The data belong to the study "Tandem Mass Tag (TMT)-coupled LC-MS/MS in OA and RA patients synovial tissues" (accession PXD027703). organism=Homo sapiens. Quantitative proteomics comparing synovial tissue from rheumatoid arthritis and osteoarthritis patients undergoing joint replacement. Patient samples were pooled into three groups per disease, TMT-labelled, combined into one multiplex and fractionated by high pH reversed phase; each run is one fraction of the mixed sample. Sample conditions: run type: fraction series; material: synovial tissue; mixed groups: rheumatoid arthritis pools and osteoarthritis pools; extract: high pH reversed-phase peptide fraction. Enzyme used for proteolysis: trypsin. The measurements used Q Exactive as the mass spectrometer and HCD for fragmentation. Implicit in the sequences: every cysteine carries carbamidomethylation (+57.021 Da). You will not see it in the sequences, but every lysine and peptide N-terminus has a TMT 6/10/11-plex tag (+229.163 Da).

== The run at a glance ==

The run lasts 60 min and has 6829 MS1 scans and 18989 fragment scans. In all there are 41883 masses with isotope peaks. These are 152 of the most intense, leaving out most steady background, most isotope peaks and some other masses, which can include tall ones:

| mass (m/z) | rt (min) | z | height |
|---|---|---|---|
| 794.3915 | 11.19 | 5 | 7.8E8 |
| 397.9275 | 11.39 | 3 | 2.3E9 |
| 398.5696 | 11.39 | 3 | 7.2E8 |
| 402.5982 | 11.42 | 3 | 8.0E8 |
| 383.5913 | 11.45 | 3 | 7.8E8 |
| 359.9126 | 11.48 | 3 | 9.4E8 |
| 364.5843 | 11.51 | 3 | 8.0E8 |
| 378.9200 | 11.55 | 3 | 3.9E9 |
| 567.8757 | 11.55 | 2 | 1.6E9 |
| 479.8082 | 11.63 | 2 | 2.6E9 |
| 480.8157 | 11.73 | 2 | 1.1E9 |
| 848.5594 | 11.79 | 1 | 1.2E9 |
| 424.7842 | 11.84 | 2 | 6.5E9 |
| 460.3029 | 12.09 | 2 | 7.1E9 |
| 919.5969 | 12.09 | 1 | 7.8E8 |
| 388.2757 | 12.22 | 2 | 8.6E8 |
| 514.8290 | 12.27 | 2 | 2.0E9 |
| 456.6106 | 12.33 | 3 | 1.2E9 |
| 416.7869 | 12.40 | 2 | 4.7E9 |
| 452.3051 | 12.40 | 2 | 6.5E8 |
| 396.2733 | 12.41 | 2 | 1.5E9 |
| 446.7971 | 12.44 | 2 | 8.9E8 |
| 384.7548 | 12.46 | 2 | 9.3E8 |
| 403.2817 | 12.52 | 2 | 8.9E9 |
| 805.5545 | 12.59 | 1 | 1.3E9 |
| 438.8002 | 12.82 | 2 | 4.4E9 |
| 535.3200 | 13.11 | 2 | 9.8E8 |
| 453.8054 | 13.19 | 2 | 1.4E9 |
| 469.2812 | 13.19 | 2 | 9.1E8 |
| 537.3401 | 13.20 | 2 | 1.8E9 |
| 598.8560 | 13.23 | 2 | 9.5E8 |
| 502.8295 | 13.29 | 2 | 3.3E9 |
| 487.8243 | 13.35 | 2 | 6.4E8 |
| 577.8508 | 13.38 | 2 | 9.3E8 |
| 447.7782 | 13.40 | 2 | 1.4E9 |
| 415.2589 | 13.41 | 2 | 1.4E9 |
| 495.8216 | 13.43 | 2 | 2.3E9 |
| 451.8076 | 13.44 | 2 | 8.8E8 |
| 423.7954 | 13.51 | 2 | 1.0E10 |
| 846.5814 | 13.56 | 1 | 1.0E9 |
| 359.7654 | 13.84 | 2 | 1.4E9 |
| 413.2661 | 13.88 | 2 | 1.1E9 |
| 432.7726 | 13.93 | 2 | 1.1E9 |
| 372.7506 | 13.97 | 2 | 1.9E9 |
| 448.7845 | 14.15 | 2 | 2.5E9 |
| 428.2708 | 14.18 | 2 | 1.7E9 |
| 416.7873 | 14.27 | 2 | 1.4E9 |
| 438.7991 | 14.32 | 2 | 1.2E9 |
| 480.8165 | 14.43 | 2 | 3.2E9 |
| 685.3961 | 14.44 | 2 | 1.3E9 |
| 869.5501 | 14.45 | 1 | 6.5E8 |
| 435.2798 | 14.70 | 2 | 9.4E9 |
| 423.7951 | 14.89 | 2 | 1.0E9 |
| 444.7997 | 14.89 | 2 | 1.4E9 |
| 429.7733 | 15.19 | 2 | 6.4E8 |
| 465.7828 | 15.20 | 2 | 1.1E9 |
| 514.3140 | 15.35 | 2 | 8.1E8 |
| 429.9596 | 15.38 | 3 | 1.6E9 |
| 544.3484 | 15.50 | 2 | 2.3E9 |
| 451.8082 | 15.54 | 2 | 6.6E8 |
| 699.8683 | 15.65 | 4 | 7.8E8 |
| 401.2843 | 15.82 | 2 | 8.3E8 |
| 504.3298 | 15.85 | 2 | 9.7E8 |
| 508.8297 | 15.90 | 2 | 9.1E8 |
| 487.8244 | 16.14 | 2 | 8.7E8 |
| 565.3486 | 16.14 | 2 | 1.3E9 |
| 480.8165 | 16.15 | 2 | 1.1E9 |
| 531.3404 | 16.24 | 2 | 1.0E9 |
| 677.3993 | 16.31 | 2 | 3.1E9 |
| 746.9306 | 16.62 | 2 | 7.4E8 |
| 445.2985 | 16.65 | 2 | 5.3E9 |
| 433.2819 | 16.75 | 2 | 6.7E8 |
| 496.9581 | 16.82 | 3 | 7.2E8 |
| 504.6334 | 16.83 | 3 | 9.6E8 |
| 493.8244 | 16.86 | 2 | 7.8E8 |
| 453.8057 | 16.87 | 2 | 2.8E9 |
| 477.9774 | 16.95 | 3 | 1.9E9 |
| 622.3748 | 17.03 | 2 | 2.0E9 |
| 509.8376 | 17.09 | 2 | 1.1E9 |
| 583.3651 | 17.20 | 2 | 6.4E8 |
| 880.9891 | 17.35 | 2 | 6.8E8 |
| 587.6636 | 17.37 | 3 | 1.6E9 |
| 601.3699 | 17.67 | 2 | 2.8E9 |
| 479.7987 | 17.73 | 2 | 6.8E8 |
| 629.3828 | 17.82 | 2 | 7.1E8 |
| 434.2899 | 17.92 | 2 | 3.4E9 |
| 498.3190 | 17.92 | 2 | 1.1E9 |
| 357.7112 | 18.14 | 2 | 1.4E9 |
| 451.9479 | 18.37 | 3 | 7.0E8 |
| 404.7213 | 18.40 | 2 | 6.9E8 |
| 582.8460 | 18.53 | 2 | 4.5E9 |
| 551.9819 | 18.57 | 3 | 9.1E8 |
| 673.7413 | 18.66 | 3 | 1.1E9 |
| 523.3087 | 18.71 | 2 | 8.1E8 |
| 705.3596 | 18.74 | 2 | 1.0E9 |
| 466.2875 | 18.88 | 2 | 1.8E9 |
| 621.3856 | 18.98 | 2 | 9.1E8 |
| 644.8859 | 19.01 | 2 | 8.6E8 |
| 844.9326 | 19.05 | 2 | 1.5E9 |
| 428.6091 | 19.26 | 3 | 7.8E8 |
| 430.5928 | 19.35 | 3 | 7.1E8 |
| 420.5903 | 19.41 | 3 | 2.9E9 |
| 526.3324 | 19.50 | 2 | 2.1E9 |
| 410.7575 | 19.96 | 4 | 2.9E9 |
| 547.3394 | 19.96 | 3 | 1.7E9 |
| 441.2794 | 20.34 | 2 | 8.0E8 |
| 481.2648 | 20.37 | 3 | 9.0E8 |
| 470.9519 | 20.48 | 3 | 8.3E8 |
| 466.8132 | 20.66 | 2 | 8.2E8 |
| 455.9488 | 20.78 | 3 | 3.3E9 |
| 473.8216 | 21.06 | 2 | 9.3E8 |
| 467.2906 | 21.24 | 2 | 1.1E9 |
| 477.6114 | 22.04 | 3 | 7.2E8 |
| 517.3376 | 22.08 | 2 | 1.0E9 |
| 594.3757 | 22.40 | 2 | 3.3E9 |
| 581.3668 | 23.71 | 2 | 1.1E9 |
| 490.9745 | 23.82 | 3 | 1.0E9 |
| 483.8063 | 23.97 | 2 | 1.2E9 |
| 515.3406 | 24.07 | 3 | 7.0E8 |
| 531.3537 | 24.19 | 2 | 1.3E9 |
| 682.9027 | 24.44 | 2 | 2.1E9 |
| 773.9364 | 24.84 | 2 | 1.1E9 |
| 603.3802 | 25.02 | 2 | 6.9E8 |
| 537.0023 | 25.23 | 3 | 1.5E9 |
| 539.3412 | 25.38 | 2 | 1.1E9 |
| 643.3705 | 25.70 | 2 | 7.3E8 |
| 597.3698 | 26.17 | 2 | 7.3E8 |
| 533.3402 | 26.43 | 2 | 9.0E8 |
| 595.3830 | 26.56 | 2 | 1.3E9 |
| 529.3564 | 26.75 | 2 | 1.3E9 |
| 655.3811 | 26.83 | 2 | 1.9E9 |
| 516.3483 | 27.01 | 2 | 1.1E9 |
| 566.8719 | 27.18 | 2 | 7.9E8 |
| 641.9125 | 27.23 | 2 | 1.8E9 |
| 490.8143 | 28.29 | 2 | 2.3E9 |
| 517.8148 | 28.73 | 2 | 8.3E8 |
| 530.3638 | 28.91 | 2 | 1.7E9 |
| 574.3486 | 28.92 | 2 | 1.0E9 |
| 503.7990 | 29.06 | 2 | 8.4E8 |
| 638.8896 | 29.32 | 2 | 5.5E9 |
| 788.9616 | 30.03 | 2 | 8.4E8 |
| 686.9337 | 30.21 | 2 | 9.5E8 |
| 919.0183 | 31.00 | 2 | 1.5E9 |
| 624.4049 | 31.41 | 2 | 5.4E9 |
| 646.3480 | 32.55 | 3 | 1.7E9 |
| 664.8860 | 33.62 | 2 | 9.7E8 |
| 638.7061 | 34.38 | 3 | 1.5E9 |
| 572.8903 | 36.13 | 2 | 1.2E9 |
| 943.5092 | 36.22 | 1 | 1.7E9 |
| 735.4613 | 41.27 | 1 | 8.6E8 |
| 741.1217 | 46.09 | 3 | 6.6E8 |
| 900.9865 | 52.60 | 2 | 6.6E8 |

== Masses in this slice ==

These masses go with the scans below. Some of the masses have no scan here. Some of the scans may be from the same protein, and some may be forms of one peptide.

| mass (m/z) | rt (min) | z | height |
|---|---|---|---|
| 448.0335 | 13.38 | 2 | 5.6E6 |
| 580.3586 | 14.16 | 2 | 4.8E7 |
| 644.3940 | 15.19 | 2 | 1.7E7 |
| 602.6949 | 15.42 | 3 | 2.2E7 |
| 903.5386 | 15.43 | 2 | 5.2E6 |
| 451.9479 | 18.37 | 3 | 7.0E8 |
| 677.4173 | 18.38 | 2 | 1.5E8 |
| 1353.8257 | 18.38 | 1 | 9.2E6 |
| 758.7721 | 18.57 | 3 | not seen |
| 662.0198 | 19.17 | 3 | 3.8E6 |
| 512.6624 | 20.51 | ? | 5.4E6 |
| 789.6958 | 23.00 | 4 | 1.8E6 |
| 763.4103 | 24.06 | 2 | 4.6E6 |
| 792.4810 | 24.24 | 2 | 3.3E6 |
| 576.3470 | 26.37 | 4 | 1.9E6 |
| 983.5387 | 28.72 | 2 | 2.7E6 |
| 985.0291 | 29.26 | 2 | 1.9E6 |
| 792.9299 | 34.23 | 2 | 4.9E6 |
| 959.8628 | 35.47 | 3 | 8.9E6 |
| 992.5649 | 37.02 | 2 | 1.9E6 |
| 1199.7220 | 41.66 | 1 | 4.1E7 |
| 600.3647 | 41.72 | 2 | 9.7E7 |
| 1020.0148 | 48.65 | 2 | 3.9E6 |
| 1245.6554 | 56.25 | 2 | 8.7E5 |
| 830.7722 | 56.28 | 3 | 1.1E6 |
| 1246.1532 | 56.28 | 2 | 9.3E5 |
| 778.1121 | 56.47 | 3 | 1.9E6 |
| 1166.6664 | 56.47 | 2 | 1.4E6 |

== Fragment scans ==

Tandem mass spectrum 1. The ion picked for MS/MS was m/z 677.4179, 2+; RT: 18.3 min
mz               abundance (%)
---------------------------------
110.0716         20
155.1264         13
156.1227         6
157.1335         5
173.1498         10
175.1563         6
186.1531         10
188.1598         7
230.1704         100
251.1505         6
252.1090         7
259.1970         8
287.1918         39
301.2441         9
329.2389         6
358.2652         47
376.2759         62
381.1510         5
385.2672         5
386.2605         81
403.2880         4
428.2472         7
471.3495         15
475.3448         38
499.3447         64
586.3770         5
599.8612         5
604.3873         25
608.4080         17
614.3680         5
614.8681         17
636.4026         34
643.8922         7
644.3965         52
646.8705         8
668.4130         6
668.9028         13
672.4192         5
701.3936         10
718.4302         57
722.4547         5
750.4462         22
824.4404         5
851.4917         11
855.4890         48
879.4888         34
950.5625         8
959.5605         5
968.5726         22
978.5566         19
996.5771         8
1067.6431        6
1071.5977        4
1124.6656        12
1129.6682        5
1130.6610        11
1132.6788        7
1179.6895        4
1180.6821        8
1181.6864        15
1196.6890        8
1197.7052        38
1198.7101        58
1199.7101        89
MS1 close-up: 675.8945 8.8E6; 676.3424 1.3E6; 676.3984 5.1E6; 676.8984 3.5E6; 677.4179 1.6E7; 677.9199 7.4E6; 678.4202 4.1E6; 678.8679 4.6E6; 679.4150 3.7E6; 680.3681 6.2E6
Candidates: {"GVLHNEVK": "99%"}
Protein: Proteoglycan 4 (PRG4, Q92954)
Peak assignments:
- imm. H, 110.0716
- whole tag, 230.1704
- int. LH, 251.1505
- int. HN, 252.1090
- a1, 259.1970
- b1, 287.1918
- a2, 358.2652
- y1, 376.2759
- int. HNE, 381.1510
- b2, 386.2605
- y5^2+, 428.2472
- a3, 471.3495
- y2, 475.3448
- b3, 499.3447
- y3-18, 586.3770
- y3, 604.3873
- a4, 608.4080
- b4, 636.4026
- precursor-18^2+, 668.4130
- precursor-17^2+, 668.9028
- y4, 718.4302
- a5, 722.4547
- b5, 750.4462
- a6, 851.4917
- y5, 855.4890
- b6, 879.4888
- y6-18, 950.5625
- y6, 968.5726
- b7, 978.5566
- y7, 1067.6431

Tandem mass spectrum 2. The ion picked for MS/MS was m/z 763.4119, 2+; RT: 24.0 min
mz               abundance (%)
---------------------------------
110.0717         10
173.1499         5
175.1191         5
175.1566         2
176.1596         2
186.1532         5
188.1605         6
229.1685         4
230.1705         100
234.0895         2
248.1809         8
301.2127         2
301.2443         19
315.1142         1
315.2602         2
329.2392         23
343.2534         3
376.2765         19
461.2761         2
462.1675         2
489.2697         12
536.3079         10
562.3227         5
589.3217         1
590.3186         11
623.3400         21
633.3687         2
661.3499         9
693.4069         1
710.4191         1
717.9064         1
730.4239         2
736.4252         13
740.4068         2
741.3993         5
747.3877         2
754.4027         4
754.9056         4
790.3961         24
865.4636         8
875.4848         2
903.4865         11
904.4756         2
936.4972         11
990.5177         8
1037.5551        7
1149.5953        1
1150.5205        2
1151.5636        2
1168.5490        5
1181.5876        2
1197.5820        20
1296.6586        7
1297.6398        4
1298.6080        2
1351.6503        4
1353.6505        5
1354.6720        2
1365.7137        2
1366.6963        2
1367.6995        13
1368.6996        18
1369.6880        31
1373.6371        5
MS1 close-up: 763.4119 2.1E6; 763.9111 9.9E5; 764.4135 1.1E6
Candidates: {"VCTAELSCK": "99%"}
Protein: Proteoglycan 4 (PRG4, Q92954)
Peak assignments:
- whole tag, 230.1705
- a1, 301.2443
- b1, 329.2392
- y1, 376.2765
- a2, 461.2761
- int. CTAE, 462.1675
- b2, 489.2697
- y2, 536.3079
- a3, 562.3227
- b3, 590.3186
- y3, 623.3400
- b4, 661.3499
- y4, 736.4252
- precursor-18^2+, 754.4027
- precursor-17^2+, 754.9056
- b5, 790.3961
- y5, 865.4636
- a6, 875.4848
- b6, 903.4865
- y6, 936.4972
- b7, 990.5177
- y7, 1037.5551
- y8, 1197.5820

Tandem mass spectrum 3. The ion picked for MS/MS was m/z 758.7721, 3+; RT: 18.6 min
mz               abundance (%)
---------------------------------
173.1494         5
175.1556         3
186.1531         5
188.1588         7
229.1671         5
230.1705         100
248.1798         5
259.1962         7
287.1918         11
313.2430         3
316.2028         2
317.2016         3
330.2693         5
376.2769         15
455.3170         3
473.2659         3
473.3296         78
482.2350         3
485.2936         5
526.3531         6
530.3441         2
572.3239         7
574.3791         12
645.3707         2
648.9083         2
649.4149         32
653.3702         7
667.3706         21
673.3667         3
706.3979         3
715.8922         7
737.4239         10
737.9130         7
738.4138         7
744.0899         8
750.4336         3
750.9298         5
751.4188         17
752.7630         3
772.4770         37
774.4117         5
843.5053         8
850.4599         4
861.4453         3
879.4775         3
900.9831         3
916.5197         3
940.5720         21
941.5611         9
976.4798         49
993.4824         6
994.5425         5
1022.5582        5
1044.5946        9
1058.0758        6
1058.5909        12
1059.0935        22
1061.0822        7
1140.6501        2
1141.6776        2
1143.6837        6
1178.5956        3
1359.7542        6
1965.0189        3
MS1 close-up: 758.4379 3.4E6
Candidates: {"GPTSTTSDKPAPTTPK as its M+1 isotope": "99%"}
Protein: Proteoglycan 4 (PRG4, Q92954)
Peak assignments:
- whole tag, 230.1705
- a1, 259.1962
- b1, 287.1918
- y1, 376.2769
- y2-18, 455.3170
- y2, 473.3296
- b3, 485.2936
- int. KPA, 526.3531
- b4, 572.3239
- y3, 574.3791
- y8^2+, 649.4149
- b9^2+, 667.3706
- b5, 673.3667
- b10^2+, 715.8922
- y10^2+, 750.4336
- y10^2+ iso1, 750.9298
- b11^2+, 751.4188
- precursor-17^3+, 752.7630
- y5, 772.4770
- b6, 774.4117
- y6, 843.5053
- b13^2+, 850.4599
- b7, 861.4453
- b14^2+, 900.9831
- y7, 940.5720
- b8, 976.4798

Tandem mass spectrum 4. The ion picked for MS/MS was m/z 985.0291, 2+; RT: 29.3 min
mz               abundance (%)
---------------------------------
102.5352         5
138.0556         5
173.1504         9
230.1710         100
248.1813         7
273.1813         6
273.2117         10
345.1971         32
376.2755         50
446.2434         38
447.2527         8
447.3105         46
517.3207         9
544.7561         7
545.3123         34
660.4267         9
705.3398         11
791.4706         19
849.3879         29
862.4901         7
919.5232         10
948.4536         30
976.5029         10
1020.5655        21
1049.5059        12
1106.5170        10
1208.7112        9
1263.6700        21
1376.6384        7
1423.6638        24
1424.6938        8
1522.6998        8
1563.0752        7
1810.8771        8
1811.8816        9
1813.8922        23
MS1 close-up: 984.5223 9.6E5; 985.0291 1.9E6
Candidates: {"DTVCSGVTGAMNVAK as its M+1 isotope": "90%"}
Protein: Perilipin-4 (PLIN4, Q96Q06)
Peak assignments:
- whole tag, 230.1710
- b1, 345.1971
- y1, 376.2755
- b2, 446.2434
- y2, 447.3105
- a3, 517.3207
- b3, 545.3123
- y4, 660.4267
- b4, 705.3398
- y5, 791.4706
- b6, 849.3879
- y6, 862.4901
- y7, 919.5232
- b7, 948.4536
- y8, 1020.5655
- b8, 1049.5059
- b9, 1106.5170
- y11, 1263.6700

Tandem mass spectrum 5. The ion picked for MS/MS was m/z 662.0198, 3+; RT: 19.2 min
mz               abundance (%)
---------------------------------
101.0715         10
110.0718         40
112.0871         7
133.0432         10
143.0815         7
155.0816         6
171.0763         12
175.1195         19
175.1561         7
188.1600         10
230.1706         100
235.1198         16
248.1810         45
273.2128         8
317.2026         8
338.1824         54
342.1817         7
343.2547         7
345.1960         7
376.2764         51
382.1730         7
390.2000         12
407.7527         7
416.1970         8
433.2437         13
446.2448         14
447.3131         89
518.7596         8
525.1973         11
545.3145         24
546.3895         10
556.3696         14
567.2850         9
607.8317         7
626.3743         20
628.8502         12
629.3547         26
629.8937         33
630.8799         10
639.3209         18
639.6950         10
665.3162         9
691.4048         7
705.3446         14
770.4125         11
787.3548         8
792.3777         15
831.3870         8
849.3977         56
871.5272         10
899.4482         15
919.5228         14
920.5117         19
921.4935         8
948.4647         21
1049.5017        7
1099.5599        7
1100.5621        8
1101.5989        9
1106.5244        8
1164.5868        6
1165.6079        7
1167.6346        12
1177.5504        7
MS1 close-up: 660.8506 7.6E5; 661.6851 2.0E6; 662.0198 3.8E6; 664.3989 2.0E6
Candidates: {"DTVCSGVTGAM[Oxidation]NVAK": "90%"}
Protein: Perilipin-4 (PLIN4, Q96Q06)
Peak assignments:
- imm. C(cam), 133.0432
- whole tag, 230.1706
- a1, 317.2026
- b1, 345.1960
- y1, 376.2764
- b2, 446.2448
- y2, 447.3131
- b3, 545.3145
- b4, 705.3446
- b5, 792.3777
- b6-18, 831.3870
- b6, 849.3977
- b7, 948.4647
- b8, 1049.5017
- b9, 1106.5244

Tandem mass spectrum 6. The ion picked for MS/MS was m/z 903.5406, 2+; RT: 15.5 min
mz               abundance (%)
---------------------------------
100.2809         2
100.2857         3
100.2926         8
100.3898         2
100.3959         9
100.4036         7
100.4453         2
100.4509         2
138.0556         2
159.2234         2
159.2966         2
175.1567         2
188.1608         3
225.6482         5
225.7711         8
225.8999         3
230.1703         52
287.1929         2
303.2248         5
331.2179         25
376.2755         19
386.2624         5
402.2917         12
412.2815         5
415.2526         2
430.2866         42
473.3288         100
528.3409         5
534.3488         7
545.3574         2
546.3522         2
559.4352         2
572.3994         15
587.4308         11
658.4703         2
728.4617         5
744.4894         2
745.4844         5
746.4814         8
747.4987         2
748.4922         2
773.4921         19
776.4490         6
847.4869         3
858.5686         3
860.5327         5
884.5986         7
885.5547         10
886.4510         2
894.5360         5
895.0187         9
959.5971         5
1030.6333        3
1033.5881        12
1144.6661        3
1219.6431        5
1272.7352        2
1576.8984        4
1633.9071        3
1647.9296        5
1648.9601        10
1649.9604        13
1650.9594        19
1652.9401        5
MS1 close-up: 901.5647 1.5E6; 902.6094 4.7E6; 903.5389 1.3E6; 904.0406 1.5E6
Candidates: {"KADSVANQGTK": "99%"}
Protein: Ribosome-binding protein 1 (RRBP1, Q9P2E9)
Peak assignments:
- whole tag, 230.1703
- y1, 376.2755
- y3, 534.3488
- a1, 559.4352
- b1, 587.4308
- b2, 658.4703
- b3, 773.4921
- y5, 776.4490
- y6, 847.4869
- b4, 860.5327
- precursor-18^2+, 894.5360
- precursor-17^2+, 895.0187
- b5, 959.5971
- b6, 1030.6333
- y8, 1033.5881
- b7, 1144.6661
- y10, 1219.6431
- b8, 1272.7352

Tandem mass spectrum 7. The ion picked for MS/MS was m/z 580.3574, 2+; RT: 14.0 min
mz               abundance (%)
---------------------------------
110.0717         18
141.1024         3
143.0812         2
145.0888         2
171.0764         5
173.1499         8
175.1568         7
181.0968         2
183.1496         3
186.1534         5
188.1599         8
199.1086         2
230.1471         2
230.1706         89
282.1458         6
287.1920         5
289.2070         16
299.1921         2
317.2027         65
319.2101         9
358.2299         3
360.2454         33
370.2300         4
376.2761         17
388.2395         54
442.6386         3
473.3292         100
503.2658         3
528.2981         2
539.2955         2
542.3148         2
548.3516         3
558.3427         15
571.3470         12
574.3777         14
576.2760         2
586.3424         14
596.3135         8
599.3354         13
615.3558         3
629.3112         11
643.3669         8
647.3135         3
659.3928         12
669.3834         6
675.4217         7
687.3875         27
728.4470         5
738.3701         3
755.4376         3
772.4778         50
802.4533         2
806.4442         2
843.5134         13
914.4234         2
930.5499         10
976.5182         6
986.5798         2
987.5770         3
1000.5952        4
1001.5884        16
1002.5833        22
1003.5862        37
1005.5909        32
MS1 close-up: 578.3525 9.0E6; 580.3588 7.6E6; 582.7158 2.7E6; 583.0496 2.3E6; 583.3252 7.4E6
Candidates: {"SAPTTPK": "99%"}
Protein: Proteoglycan 4 (PRG4, Q92954)
Peak assignments:
- int. PT-18, 181.0968
- int. PT, 199.1086
- whole tag, 230.1706
- a1, 289.2070
- b1, 317.2027
- a2, 360.2454
- b2-18, 370.2300
- y1, 376.2761
- b2, 388.2395
- y2, 473.3292
- a4, 558.3427
- y3, 574.3777
- b4, 586.3424
- a5, 659.3928
- b5-18, 669.3834
- y4, 675.4217
- b5, 687.3875
- y5, 772.4778
- y6, 843.5134

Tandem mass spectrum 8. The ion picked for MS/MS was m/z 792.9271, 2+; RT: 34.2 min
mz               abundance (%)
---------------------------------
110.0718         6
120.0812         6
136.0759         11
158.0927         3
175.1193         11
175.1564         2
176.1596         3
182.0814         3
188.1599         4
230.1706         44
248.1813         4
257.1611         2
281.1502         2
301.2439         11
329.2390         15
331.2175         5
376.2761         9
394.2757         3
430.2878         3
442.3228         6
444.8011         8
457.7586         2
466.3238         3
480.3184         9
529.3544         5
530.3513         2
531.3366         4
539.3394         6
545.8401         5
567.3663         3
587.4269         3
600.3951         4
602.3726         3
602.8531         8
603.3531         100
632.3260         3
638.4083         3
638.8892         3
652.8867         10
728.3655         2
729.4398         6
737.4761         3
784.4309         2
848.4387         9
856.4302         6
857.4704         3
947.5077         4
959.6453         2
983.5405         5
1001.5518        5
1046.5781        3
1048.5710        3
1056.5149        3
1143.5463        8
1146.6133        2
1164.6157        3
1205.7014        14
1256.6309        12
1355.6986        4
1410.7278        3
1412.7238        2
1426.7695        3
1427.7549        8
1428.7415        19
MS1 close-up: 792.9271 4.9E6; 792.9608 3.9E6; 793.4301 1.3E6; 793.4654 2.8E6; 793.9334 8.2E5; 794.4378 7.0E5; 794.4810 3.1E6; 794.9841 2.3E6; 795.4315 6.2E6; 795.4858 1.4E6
Candidates: {"VLSAEQGSYFVR": "90%"}
Protein: Perilipin-4 (PLIN4, Q96Q06)
Peak assignments:
- imm. F, 120.0812
- imm. Y, 136.0759
- y1-17, 158.0927
- y1, 175.1193
- whole tag, 230.1706
- y2-17, 257.1611
- a1, 301.2439
- b1, 329.2390
- b2, 442.3228
- b3, 529.3544
- b4, 600.3951
- y6, 728.3655
- b5, 729.4398
- precursor-17^2+, 784.4309
- y7, 856.4302
- b8-18, 983.5405
- b8, 1001.5518
- y9, 1056.5149
- y10, 1143.5463
- b9-18, 1146.6133
- b9, 1164.6157
- y11, 1256.6309
- b11, 1410.7278

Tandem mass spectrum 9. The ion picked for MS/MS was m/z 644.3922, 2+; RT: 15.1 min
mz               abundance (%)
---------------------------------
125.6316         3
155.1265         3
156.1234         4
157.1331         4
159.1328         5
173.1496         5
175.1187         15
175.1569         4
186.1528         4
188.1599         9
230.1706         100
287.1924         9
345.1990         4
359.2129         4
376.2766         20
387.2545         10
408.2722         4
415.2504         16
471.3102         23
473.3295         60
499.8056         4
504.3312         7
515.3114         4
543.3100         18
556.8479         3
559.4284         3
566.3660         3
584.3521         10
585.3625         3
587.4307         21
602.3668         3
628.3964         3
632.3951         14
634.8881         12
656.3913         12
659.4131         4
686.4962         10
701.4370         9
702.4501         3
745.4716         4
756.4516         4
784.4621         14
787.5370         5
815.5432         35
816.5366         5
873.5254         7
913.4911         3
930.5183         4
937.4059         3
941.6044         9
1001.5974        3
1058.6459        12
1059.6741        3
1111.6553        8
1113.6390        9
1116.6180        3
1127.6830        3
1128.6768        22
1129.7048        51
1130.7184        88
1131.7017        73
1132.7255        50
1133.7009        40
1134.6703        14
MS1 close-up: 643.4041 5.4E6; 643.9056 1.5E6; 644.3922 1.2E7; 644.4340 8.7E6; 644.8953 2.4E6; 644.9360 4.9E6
Candidates: {"GQQLQQK": "99%"}
Protein: Secernin-2 (SCRN2, Q96FV2)
Peak assignments:
- whole tag, 230.1706
- b1, 287.1924
- y1, 376.2766
- a2, 387.2545
- b2, 415.2504
- y2, 504.3312
- a3, 515.3114
- b3, 543.3100
- a4, 628.3964
- y3, 632.3951
- b4, 656.3913
- y4, 745.4716
- b5, 784.4621
- y6, 1001.5974

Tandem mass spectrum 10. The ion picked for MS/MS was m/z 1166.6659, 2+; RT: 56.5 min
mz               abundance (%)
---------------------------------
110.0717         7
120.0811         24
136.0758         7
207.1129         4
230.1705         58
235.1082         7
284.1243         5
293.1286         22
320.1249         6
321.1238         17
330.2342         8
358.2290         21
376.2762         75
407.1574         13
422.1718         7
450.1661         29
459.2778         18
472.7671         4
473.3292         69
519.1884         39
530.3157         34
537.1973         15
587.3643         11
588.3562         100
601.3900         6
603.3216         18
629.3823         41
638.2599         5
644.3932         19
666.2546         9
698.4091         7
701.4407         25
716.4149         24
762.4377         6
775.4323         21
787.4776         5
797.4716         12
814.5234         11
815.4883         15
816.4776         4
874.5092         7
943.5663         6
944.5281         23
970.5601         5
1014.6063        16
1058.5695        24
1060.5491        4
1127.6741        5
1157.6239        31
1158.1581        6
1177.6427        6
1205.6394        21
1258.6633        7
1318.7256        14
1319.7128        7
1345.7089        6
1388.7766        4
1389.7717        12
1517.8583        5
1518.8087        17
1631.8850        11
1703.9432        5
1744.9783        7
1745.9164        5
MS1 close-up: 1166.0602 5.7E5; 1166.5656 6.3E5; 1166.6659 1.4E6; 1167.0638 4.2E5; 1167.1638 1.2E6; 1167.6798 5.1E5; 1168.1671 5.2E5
Candidates: {"QTAVSVENFIAELLPDK": "99%"}
Protein: Protein PRRC1 (PRRC1, Q96M27)
Peak assignments:
- imm. F, 120.0811
- whole tag, 230.1705
- a1, 330.2342
- b1, 358.2290
- y1, 376.2762
- b2, 459.2778
- b3, 530.3157
- y3, 588.3562
- a4, 601.3900
- b4, 629.3823
- b5-18, 698.4091
- y4, 701.4407
- b5, 716.4149
- b6-18, 797.4716
- y5, 814.5234
- b6, 815.4883
- y6, 943.5663
- b7, 944.5281
- y7, 1014.6063
- b8, 1058.5695
- precursor-17^2+, 1158.1581
- a9, 1177.6427
- b9, 1205.6394
- b10, 1318.7256
- b11, 1389.7717
- b12, 1518.8087
- b13, 1631.8850
- y13, 1703.9432
- b14, 1744.9783

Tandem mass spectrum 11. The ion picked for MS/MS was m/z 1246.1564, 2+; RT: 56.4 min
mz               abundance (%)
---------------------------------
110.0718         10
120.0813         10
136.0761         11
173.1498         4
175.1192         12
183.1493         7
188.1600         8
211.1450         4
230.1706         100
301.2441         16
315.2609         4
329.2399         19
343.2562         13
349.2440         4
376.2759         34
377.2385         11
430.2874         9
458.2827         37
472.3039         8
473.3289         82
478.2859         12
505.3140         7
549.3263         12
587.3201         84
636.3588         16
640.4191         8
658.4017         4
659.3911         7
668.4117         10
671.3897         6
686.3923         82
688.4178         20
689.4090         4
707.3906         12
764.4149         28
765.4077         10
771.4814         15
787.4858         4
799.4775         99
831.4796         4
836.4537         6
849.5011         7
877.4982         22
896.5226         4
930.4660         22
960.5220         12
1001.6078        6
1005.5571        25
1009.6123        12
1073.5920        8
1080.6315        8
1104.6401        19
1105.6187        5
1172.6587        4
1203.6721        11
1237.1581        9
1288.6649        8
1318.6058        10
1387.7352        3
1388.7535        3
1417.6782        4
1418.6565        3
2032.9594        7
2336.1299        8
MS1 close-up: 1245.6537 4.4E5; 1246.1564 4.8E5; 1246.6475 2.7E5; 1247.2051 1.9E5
Candidates: {"VEPLYELVTATDFAYSSTVR as its M+1 isotope": "90%"}
Protein: Complement component C8 beta chain (C8B, P07358)
Peak assignments:
- imm. F, 120.0813
- imm. Y, 136.0761
- y1, 175.1192
- whole tag, 230.1706
- a1, 301.2441
- b1, 329.2399
- a2, 430.2874
- b2, 458.2827
- a4, 640.4191
- b4, 668.4117
- b5, 831.4796
- y8, 930.4660
- b6, 960.5220
- b7, 1073.5920
- b8, 1172.6587
- precursor-17^2+, 1237.1581
- y12, 1318.6058
- y13, 1417.6782

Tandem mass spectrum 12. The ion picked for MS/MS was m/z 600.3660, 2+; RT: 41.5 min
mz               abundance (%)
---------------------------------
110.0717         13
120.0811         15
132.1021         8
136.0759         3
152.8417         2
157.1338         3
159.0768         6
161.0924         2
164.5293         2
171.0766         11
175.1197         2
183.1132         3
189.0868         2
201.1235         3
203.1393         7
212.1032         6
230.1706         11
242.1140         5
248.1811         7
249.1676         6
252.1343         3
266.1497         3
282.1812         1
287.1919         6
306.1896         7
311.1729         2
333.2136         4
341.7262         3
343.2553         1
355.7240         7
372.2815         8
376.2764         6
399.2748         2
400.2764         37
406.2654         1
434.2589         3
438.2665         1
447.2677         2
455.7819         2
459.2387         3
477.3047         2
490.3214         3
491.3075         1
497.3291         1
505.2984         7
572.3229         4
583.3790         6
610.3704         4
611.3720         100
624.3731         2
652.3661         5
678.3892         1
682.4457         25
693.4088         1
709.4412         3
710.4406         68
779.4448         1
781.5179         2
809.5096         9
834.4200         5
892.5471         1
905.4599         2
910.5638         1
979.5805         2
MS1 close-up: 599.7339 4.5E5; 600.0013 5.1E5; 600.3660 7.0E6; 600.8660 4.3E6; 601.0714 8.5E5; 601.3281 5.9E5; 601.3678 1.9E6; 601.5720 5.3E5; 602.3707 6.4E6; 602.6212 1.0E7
Candidates: {"GLPNVVTSAI": "99%"}
Protein: Proteoglycan 4 (PRG4, Q92954)
Peak assignments:
- y1, 132.1021
- int. SA, 159.0768
- int. TS-28, 161.0924
- int. TS-18, 171.0766
- int. VT-18, 183.1132
- int. TS, 189.0868
- int. VT, 201.1235
- y2, 203.1393
- int. PN, 212.1032
- whole tag, 230.1706
- b1, 287.1919
- int. PNV, 311.1729
- a2, 372.2815
- b2, 400.2764
- b3, 497.3291
- a4, 583.3790
- b4, 611.3720
- a5, 682.4457
- b5-17, 693.4088
- b5, 710.4406
- a6, 781.5179
- b6, 809.5096
- b7-18, 892.5471
- b7, 910.5638
- b8-18, 979.5805

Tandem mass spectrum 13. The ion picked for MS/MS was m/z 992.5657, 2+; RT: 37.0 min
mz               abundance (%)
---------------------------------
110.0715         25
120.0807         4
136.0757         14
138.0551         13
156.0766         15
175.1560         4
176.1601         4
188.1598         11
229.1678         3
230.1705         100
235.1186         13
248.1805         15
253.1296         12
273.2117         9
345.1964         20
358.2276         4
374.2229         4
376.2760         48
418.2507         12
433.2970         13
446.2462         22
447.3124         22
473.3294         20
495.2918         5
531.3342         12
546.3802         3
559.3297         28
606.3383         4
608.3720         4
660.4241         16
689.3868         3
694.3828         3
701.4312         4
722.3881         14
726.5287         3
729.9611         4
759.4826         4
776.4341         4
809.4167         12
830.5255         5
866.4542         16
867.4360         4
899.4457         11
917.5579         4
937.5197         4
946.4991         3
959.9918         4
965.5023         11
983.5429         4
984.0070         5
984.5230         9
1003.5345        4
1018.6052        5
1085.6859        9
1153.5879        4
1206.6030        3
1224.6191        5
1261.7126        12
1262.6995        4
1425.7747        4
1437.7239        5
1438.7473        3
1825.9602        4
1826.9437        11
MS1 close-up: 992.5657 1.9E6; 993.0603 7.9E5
Candidates: {"DTIYSGVTSAVNVAK as its M+1 isotope": "99%"}
Protein: Perilipin-4 (PLIN4, Q96Q06)
Peak assignments:
- imm. Y, 136.0757
- whole tag, 230.1705
- b1, 345.1964
- y1, 376.2760
- a2, 418.2507
- b2, 446.2462
- y2, 447.3124
- a3, 531.3342
- y3, 546.3802
- b3, 559.3297
- y4, 660.4241
- b4, 722.3881
- y5, 759.4826
- b5, 809.4167
- y6, 830.5255
- b6, 866.4542
- y7, 917.5579
- a7, 937.5197
- b7, 965.5023
- precursor-17^2+, 983.5429
- y8, 1018.6052
- b9, 1153.5879
- b10-18, 1206.6030
- b10, 1224.6191
- y11, 1261.7126
- b12, 1437.7239

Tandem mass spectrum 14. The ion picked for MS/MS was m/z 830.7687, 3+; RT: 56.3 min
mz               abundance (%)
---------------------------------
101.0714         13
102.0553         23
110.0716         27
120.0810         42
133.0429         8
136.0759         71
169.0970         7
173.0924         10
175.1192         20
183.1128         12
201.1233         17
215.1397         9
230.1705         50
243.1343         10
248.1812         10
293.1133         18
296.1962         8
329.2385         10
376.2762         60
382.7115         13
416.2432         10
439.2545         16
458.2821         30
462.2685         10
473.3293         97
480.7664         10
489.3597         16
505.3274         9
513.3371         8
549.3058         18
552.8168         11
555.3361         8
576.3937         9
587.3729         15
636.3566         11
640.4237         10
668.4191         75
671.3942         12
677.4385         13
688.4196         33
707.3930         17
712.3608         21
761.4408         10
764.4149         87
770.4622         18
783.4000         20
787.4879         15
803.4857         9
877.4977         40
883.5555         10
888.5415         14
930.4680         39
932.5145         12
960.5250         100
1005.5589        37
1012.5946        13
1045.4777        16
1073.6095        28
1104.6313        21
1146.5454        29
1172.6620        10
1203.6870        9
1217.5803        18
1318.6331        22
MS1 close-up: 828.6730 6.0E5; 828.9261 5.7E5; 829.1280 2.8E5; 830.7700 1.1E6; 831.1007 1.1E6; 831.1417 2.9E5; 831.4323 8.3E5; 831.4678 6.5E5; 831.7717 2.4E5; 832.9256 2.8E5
Candidates: {"VEPLYELVTATDFAYSSTVR": "99%"}
Protein: Complement component C8 beta chain (C8B, P07358)
Peak assignments:
- imm. E, 102.0553
- imm. F, 120.0810
- imm. Y, 136.0759
- y1, 175.1192
- whole tag, 230.1705
- b1, 329.2385
- b2, 458.2821
- y4, 462.2685
- b3, 555.3361
- a4, 640.4237
- b4, 668.4191
- y6, 712.3608
- y7, 783.4000
- y8, 930.4680
- b6, 960.5250
- b7, 1073.6095
- y10, 1146.5454
- y11, 1217.5803
- y12, 1318.6331

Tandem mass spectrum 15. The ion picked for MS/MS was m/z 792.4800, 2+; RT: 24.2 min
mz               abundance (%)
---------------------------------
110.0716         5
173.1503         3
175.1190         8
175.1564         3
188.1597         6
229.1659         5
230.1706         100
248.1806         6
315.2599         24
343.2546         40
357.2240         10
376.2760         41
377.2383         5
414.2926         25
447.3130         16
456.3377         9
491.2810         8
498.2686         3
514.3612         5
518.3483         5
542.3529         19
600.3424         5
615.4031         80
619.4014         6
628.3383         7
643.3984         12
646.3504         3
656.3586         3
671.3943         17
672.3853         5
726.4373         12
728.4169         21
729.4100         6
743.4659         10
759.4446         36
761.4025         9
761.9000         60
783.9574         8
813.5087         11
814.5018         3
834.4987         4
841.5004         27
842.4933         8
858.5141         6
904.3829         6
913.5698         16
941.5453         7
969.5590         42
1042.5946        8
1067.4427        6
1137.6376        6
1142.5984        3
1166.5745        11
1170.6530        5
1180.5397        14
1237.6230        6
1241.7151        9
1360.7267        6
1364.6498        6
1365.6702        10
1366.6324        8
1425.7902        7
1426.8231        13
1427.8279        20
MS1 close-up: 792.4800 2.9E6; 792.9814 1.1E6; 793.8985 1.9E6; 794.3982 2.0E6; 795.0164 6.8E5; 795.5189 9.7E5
Candidates: {"LAQEGLQPAAK": "99%"}
Protein: Nesprin-3 (SYNE3, Q6ZMZ3)
Peak assignments:
- whole tag, 230.1706
- a1, 315.2599
- b1, 343.2546
- y1, 376.2760
- b2, 414.2926
- y2, 447.3130
- a3, 514.3612
- y3, 518.3483
- b3, 542.3529
- y4, 615.4031
- a4, 643.3984
- b4, 671.3943
- y5-17, 726.4373
- b5, 728.4169
- y5, 743.4659
- a6, 813.5087
- b6, 841.5004
- y7, 913.5698
- b7, 969.5590
- b9, 1137.6376
- y10, 1241.7151

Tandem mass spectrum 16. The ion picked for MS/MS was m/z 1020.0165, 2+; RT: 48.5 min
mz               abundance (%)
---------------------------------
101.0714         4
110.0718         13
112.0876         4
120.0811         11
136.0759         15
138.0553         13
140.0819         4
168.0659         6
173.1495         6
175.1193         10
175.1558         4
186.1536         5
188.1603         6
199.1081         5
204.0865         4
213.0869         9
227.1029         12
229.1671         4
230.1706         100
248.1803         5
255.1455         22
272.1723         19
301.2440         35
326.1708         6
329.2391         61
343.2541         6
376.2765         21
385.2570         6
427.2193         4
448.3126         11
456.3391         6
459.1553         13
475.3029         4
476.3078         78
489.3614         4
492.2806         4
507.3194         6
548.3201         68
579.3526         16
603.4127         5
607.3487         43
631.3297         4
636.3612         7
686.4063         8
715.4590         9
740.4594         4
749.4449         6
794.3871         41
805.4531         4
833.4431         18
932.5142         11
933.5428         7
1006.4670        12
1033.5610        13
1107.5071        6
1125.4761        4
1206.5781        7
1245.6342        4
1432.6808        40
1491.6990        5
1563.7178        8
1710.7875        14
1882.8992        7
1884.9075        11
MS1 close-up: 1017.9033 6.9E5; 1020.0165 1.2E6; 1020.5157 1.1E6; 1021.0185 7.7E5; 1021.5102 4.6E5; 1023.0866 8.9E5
Candidates: {"VFMPEVTPDMDYLPR": "99%"}
Protein: Proteoglycan 4 (PRG4, Q92954)
Peak assignments:
- imm. R-17, 112.0876
- imm. F, 120.0811
- imm. Y, 136.0759
- y1, 175.1193
- int. TP, 199.1081
- int. PD, 213.0869
- int. PE, 227.1029
- whole tag, 230.1706
- y2-17, 255.1455
- y2, 272.1723
- a1, 301.2440
- int. PEV, 326.1708
- b1, 329.2391
- y3, 385.2570
- int. PEVT, 427.2193
- a2, 448.3126
- int. PDMD, 459.1553
- b2, 476.3078
- y4, 548.3201
- a3, 579.3526
- b3, 607.3487
- y6, 794.3871
- a5, 805.4531
- b5, 833.4431
- b6, 932.5142
- y8, 1006.4670
- b7, 1033.5610
- y9, 1107.5071
- y10, 1206.5781
- b9, 1245.6342
- y12, 1432.6808
- b11, 1491.6990
- y13, 1563.7178
- y14, 1710.7875

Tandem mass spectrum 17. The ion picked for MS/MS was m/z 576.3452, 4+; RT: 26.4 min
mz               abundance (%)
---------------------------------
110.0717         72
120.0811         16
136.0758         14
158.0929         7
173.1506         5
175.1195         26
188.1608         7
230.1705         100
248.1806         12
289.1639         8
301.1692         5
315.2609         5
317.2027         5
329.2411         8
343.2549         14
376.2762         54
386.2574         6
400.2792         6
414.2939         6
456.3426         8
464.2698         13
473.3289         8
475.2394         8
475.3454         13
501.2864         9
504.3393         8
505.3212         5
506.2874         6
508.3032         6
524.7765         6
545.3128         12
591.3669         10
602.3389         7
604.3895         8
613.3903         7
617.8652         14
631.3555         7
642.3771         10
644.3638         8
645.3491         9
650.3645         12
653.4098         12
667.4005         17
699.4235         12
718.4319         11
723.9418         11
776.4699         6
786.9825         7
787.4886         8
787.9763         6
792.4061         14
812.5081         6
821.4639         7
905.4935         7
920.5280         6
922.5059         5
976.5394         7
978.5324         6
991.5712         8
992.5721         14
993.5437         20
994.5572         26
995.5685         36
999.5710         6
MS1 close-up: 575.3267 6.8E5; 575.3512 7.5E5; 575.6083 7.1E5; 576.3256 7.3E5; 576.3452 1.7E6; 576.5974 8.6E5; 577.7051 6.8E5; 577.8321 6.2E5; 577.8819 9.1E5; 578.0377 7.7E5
Candidates: {"LAYQDKGVLHNEVK as its M+1 isotope": "99%"}
Protein: Proteoglycan 4 (PRG4, Q92954)
Peak assignments:
- imm. H, 110.0717
- imm. Y, 136.0758
- whole tag, 230.1705
- a1, 315.2609
- b1, 343.2549
- y1, 376.2762
- b2, 414.2939
- y2, 475.3454
- y3, 604.3895
- b7^2+, 617.8652
- b8^2+, 667.4005
- y4, 718.4319
- b9^2+, 723.9418
- b12-17^2+, 905.4935

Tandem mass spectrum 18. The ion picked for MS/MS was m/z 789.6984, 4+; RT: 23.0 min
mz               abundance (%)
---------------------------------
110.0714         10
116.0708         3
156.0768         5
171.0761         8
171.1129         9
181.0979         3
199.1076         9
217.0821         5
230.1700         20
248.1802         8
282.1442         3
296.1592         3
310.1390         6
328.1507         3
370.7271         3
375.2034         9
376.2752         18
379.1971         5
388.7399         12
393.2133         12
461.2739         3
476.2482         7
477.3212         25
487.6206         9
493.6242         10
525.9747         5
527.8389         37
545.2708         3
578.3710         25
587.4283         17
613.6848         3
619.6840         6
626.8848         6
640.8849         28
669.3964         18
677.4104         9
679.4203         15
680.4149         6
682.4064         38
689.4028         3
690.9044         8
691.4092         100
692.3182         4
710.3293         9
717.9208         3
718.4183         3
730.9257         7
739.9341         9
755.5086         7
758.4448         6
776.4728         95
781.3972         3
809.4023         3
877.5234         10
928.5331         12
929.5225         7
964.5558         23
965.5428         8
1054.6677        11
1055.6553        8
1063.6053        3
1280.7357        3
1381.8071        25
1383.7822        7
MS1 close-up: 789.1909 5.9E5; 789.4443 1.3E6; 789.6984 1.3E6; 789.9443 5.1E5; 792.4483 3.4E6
Candidates: {"KPAPTTPETPPPTTSEVSTPTTTK as its M+2 isotope": "99%"}
Protein: Proteoglycan 4 (PRG4, Q92954)
Peak assignments:
- int. PT-28, 171.1129
- int. PT-18, 181.0979
- int. PT, 199.1076
- int. SE, 217.0821
- whole tag, 230.1700
- int. TPP, 296.1592
- int. TPE-18, 310.1390
- int. TPE, 328.1507
- y1, 376.2752
- y5^2+, 388.7399
- int. TPPP, 393.2133
- y2, 477.3212
- b6^2+, 527.8389
- y3, 578.3710
- b1, 587.4283
- b8^2+, 640.8849
- y4, 679.4203
- b9-18^2+, 682.4064
- b9^2+, 691.4092
- b10-18^2+, 730.9257
- b10^2+, 739.9341
- y5, 776.4728
- y6, 877.5234
- b14-17^2+, 929.5225
- y7, 964.5558
- b6, 1054.6677
- b9, 1381.8071

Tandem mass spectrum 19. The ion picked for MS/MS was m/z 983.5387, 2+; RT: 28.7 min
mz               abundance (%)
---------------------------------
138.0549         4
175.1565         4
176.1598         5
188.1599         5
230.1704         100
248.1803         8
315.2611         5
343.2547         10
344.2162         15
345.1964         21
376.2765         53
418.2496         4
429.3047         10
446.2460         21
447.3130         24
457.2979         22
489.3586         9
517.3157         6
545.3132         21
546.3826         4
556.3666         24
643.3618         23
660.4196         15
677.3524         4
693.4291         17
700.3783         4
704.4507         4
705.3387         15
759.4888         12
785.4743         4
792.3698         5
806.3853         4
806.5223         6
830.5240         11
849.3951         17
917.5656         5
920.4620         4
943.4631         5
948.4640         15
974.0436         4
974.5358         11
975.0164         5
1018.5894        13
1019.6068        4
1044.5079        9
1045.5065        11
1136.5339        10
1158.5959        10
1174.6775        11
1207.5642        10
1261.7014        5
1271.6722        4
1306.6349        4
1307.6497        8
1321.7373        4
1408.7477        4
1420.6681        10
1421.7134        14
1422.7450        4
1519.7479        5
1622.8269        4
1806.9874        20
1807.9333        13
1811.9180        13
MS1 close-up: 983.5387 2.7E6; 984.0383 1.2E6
Candidates: {"DTVCSGVTSAVNVAK": "99%"}
Protein: Perilipin-4 (PLIN4, Q96Q06)
Peak assignments:
- whole tag, 230.1704
- b1, 345.1964
- y1, 376.2765
- a2, 418.2496
- b2, 446.2460
- y2, 447.3130
- a3, 517.3157
- b3, 545.3132
- y3, 546.3826
- y4, 660.4196
- b4, 705.3387
- y5, 759.4888
- b5, 792.3698
- y6, 830.5240
- b6, 849.3951
- y7, 917.5656
- a7, 920.4620
- b7, 948.4640
- precursor-18^2+, 974.5358
- precursor-17^2+, 975.0164
- y8, 1018.5894
- b9, 1136.5339
- y10, 1174.6775
- b10, 1207.5642
- y11, 1261.7014
- b11, 1306.6349
- b12, 1420.6681
- b13, 1519.7479

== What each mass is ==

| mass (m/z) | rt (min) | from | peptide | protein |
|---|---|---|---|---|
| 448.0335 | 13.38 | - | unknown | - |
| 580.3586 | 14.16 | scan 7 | SAPTTPK | PRG4 |
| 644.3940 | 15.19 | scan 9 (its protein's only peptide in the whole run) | GQQLQQK | SCRN2 (rests on one peptide) |
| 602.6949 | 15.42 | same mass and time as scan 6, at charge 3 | KADSVANQGTK | RRBP1 |
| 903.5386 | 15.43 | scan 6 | KADSVANQGTK | RRBP1 |
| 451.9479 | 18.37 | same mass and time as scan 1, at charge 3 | GVLHNEVK | PRG4 |
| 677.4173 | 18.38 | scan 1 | GVLHNEVK | PRG4 |
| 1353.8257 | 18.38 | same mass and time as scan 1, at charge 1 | GVLHNEVK | PRG4 |
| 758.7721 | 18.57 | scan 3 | GPTSTTSDKPAPTTPK as its M+1 isotope | PRG4 |
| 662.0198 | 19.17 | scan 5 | DTVCSGVTGAM[Oxidation]NVAK | PLIN4 |
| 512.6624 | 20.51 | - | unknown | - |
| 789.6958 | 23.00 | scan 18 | KPAPTTPETPPPTTSEVSTPTTTK as its M+2 isotope | PRG4 |
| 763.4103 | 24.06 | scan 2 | VCTAELSCK | PRG4 |
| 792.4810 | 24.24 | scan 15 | LAQEGLQPAAK | SYNE3 |
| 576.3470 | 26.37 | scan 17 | LAYQDKGVLHNEVK as its M+1 isotope | PRG4 |
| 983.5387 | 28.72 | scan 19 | DTVCSGVTSAVNVAK | PLIN4 |
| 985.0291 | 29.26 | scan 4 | DTVCSGVTGAMNVAK as its M+1 isotope | PLIN4 |
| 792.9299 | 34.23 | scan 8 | VLSAEQGSYFVR | PLIN4 |
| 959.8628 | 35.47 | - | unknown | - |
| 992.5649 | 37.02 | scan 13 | DTIYSGVTSAVNVAK as its M+1 isotope | PLIN4 |
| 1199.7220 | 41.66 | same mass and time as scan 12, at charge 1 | GLPNVVTSAI | PRG4 |
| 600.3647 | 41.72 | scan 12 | GLPNVVTSAI | PRG4 |
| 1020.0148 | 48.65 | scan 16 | VFMPEVTPDMDYLPR | PRG4 |
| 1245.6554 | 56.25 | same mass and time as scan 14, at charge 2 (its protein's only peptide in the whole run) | VEPLYELVTATDFAYSSTVR | C8B (rests on one peptide) |
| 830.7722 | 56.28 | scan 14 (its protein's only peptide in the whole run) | VEPLYELVTATDFAYSSTVR | C8B (rests on one peptide) |
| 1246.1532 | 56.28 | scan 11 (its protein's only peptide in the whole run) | VEPLYELVTATDFAYSSTVR as its M+1 isotope | C8B (rests on one peptide) |
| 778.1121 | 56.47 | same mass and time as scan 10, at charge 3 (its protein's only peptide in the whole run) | QTAVSVENFIAELLPDK | PRRC1 (rests on one peptide) |
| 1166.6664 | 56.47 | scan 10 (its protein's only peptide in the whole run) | QTAVSVENFIAELLPDK | PRRC1 (rests on one peptide) |

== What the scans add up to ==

- Scans 1, 2, 3, 7, 12, 16, 17 and 18: 8 peptides of Proteoglycan 4 (PRG4, Q92954). These scans cover residues 63-71, 373-379, 809-824, 841-864, 1113-1127, 1325-1338 and 1345-1354 of its 1404 residues.
- Scans 4, 5, 8, 13 and 19: 4 peptides of Perilipin-4 (PLIN4, Q96Q06). These scans cover residues 269-283, 533-547, 632-646 and 1183-1194 of its 1371 residues.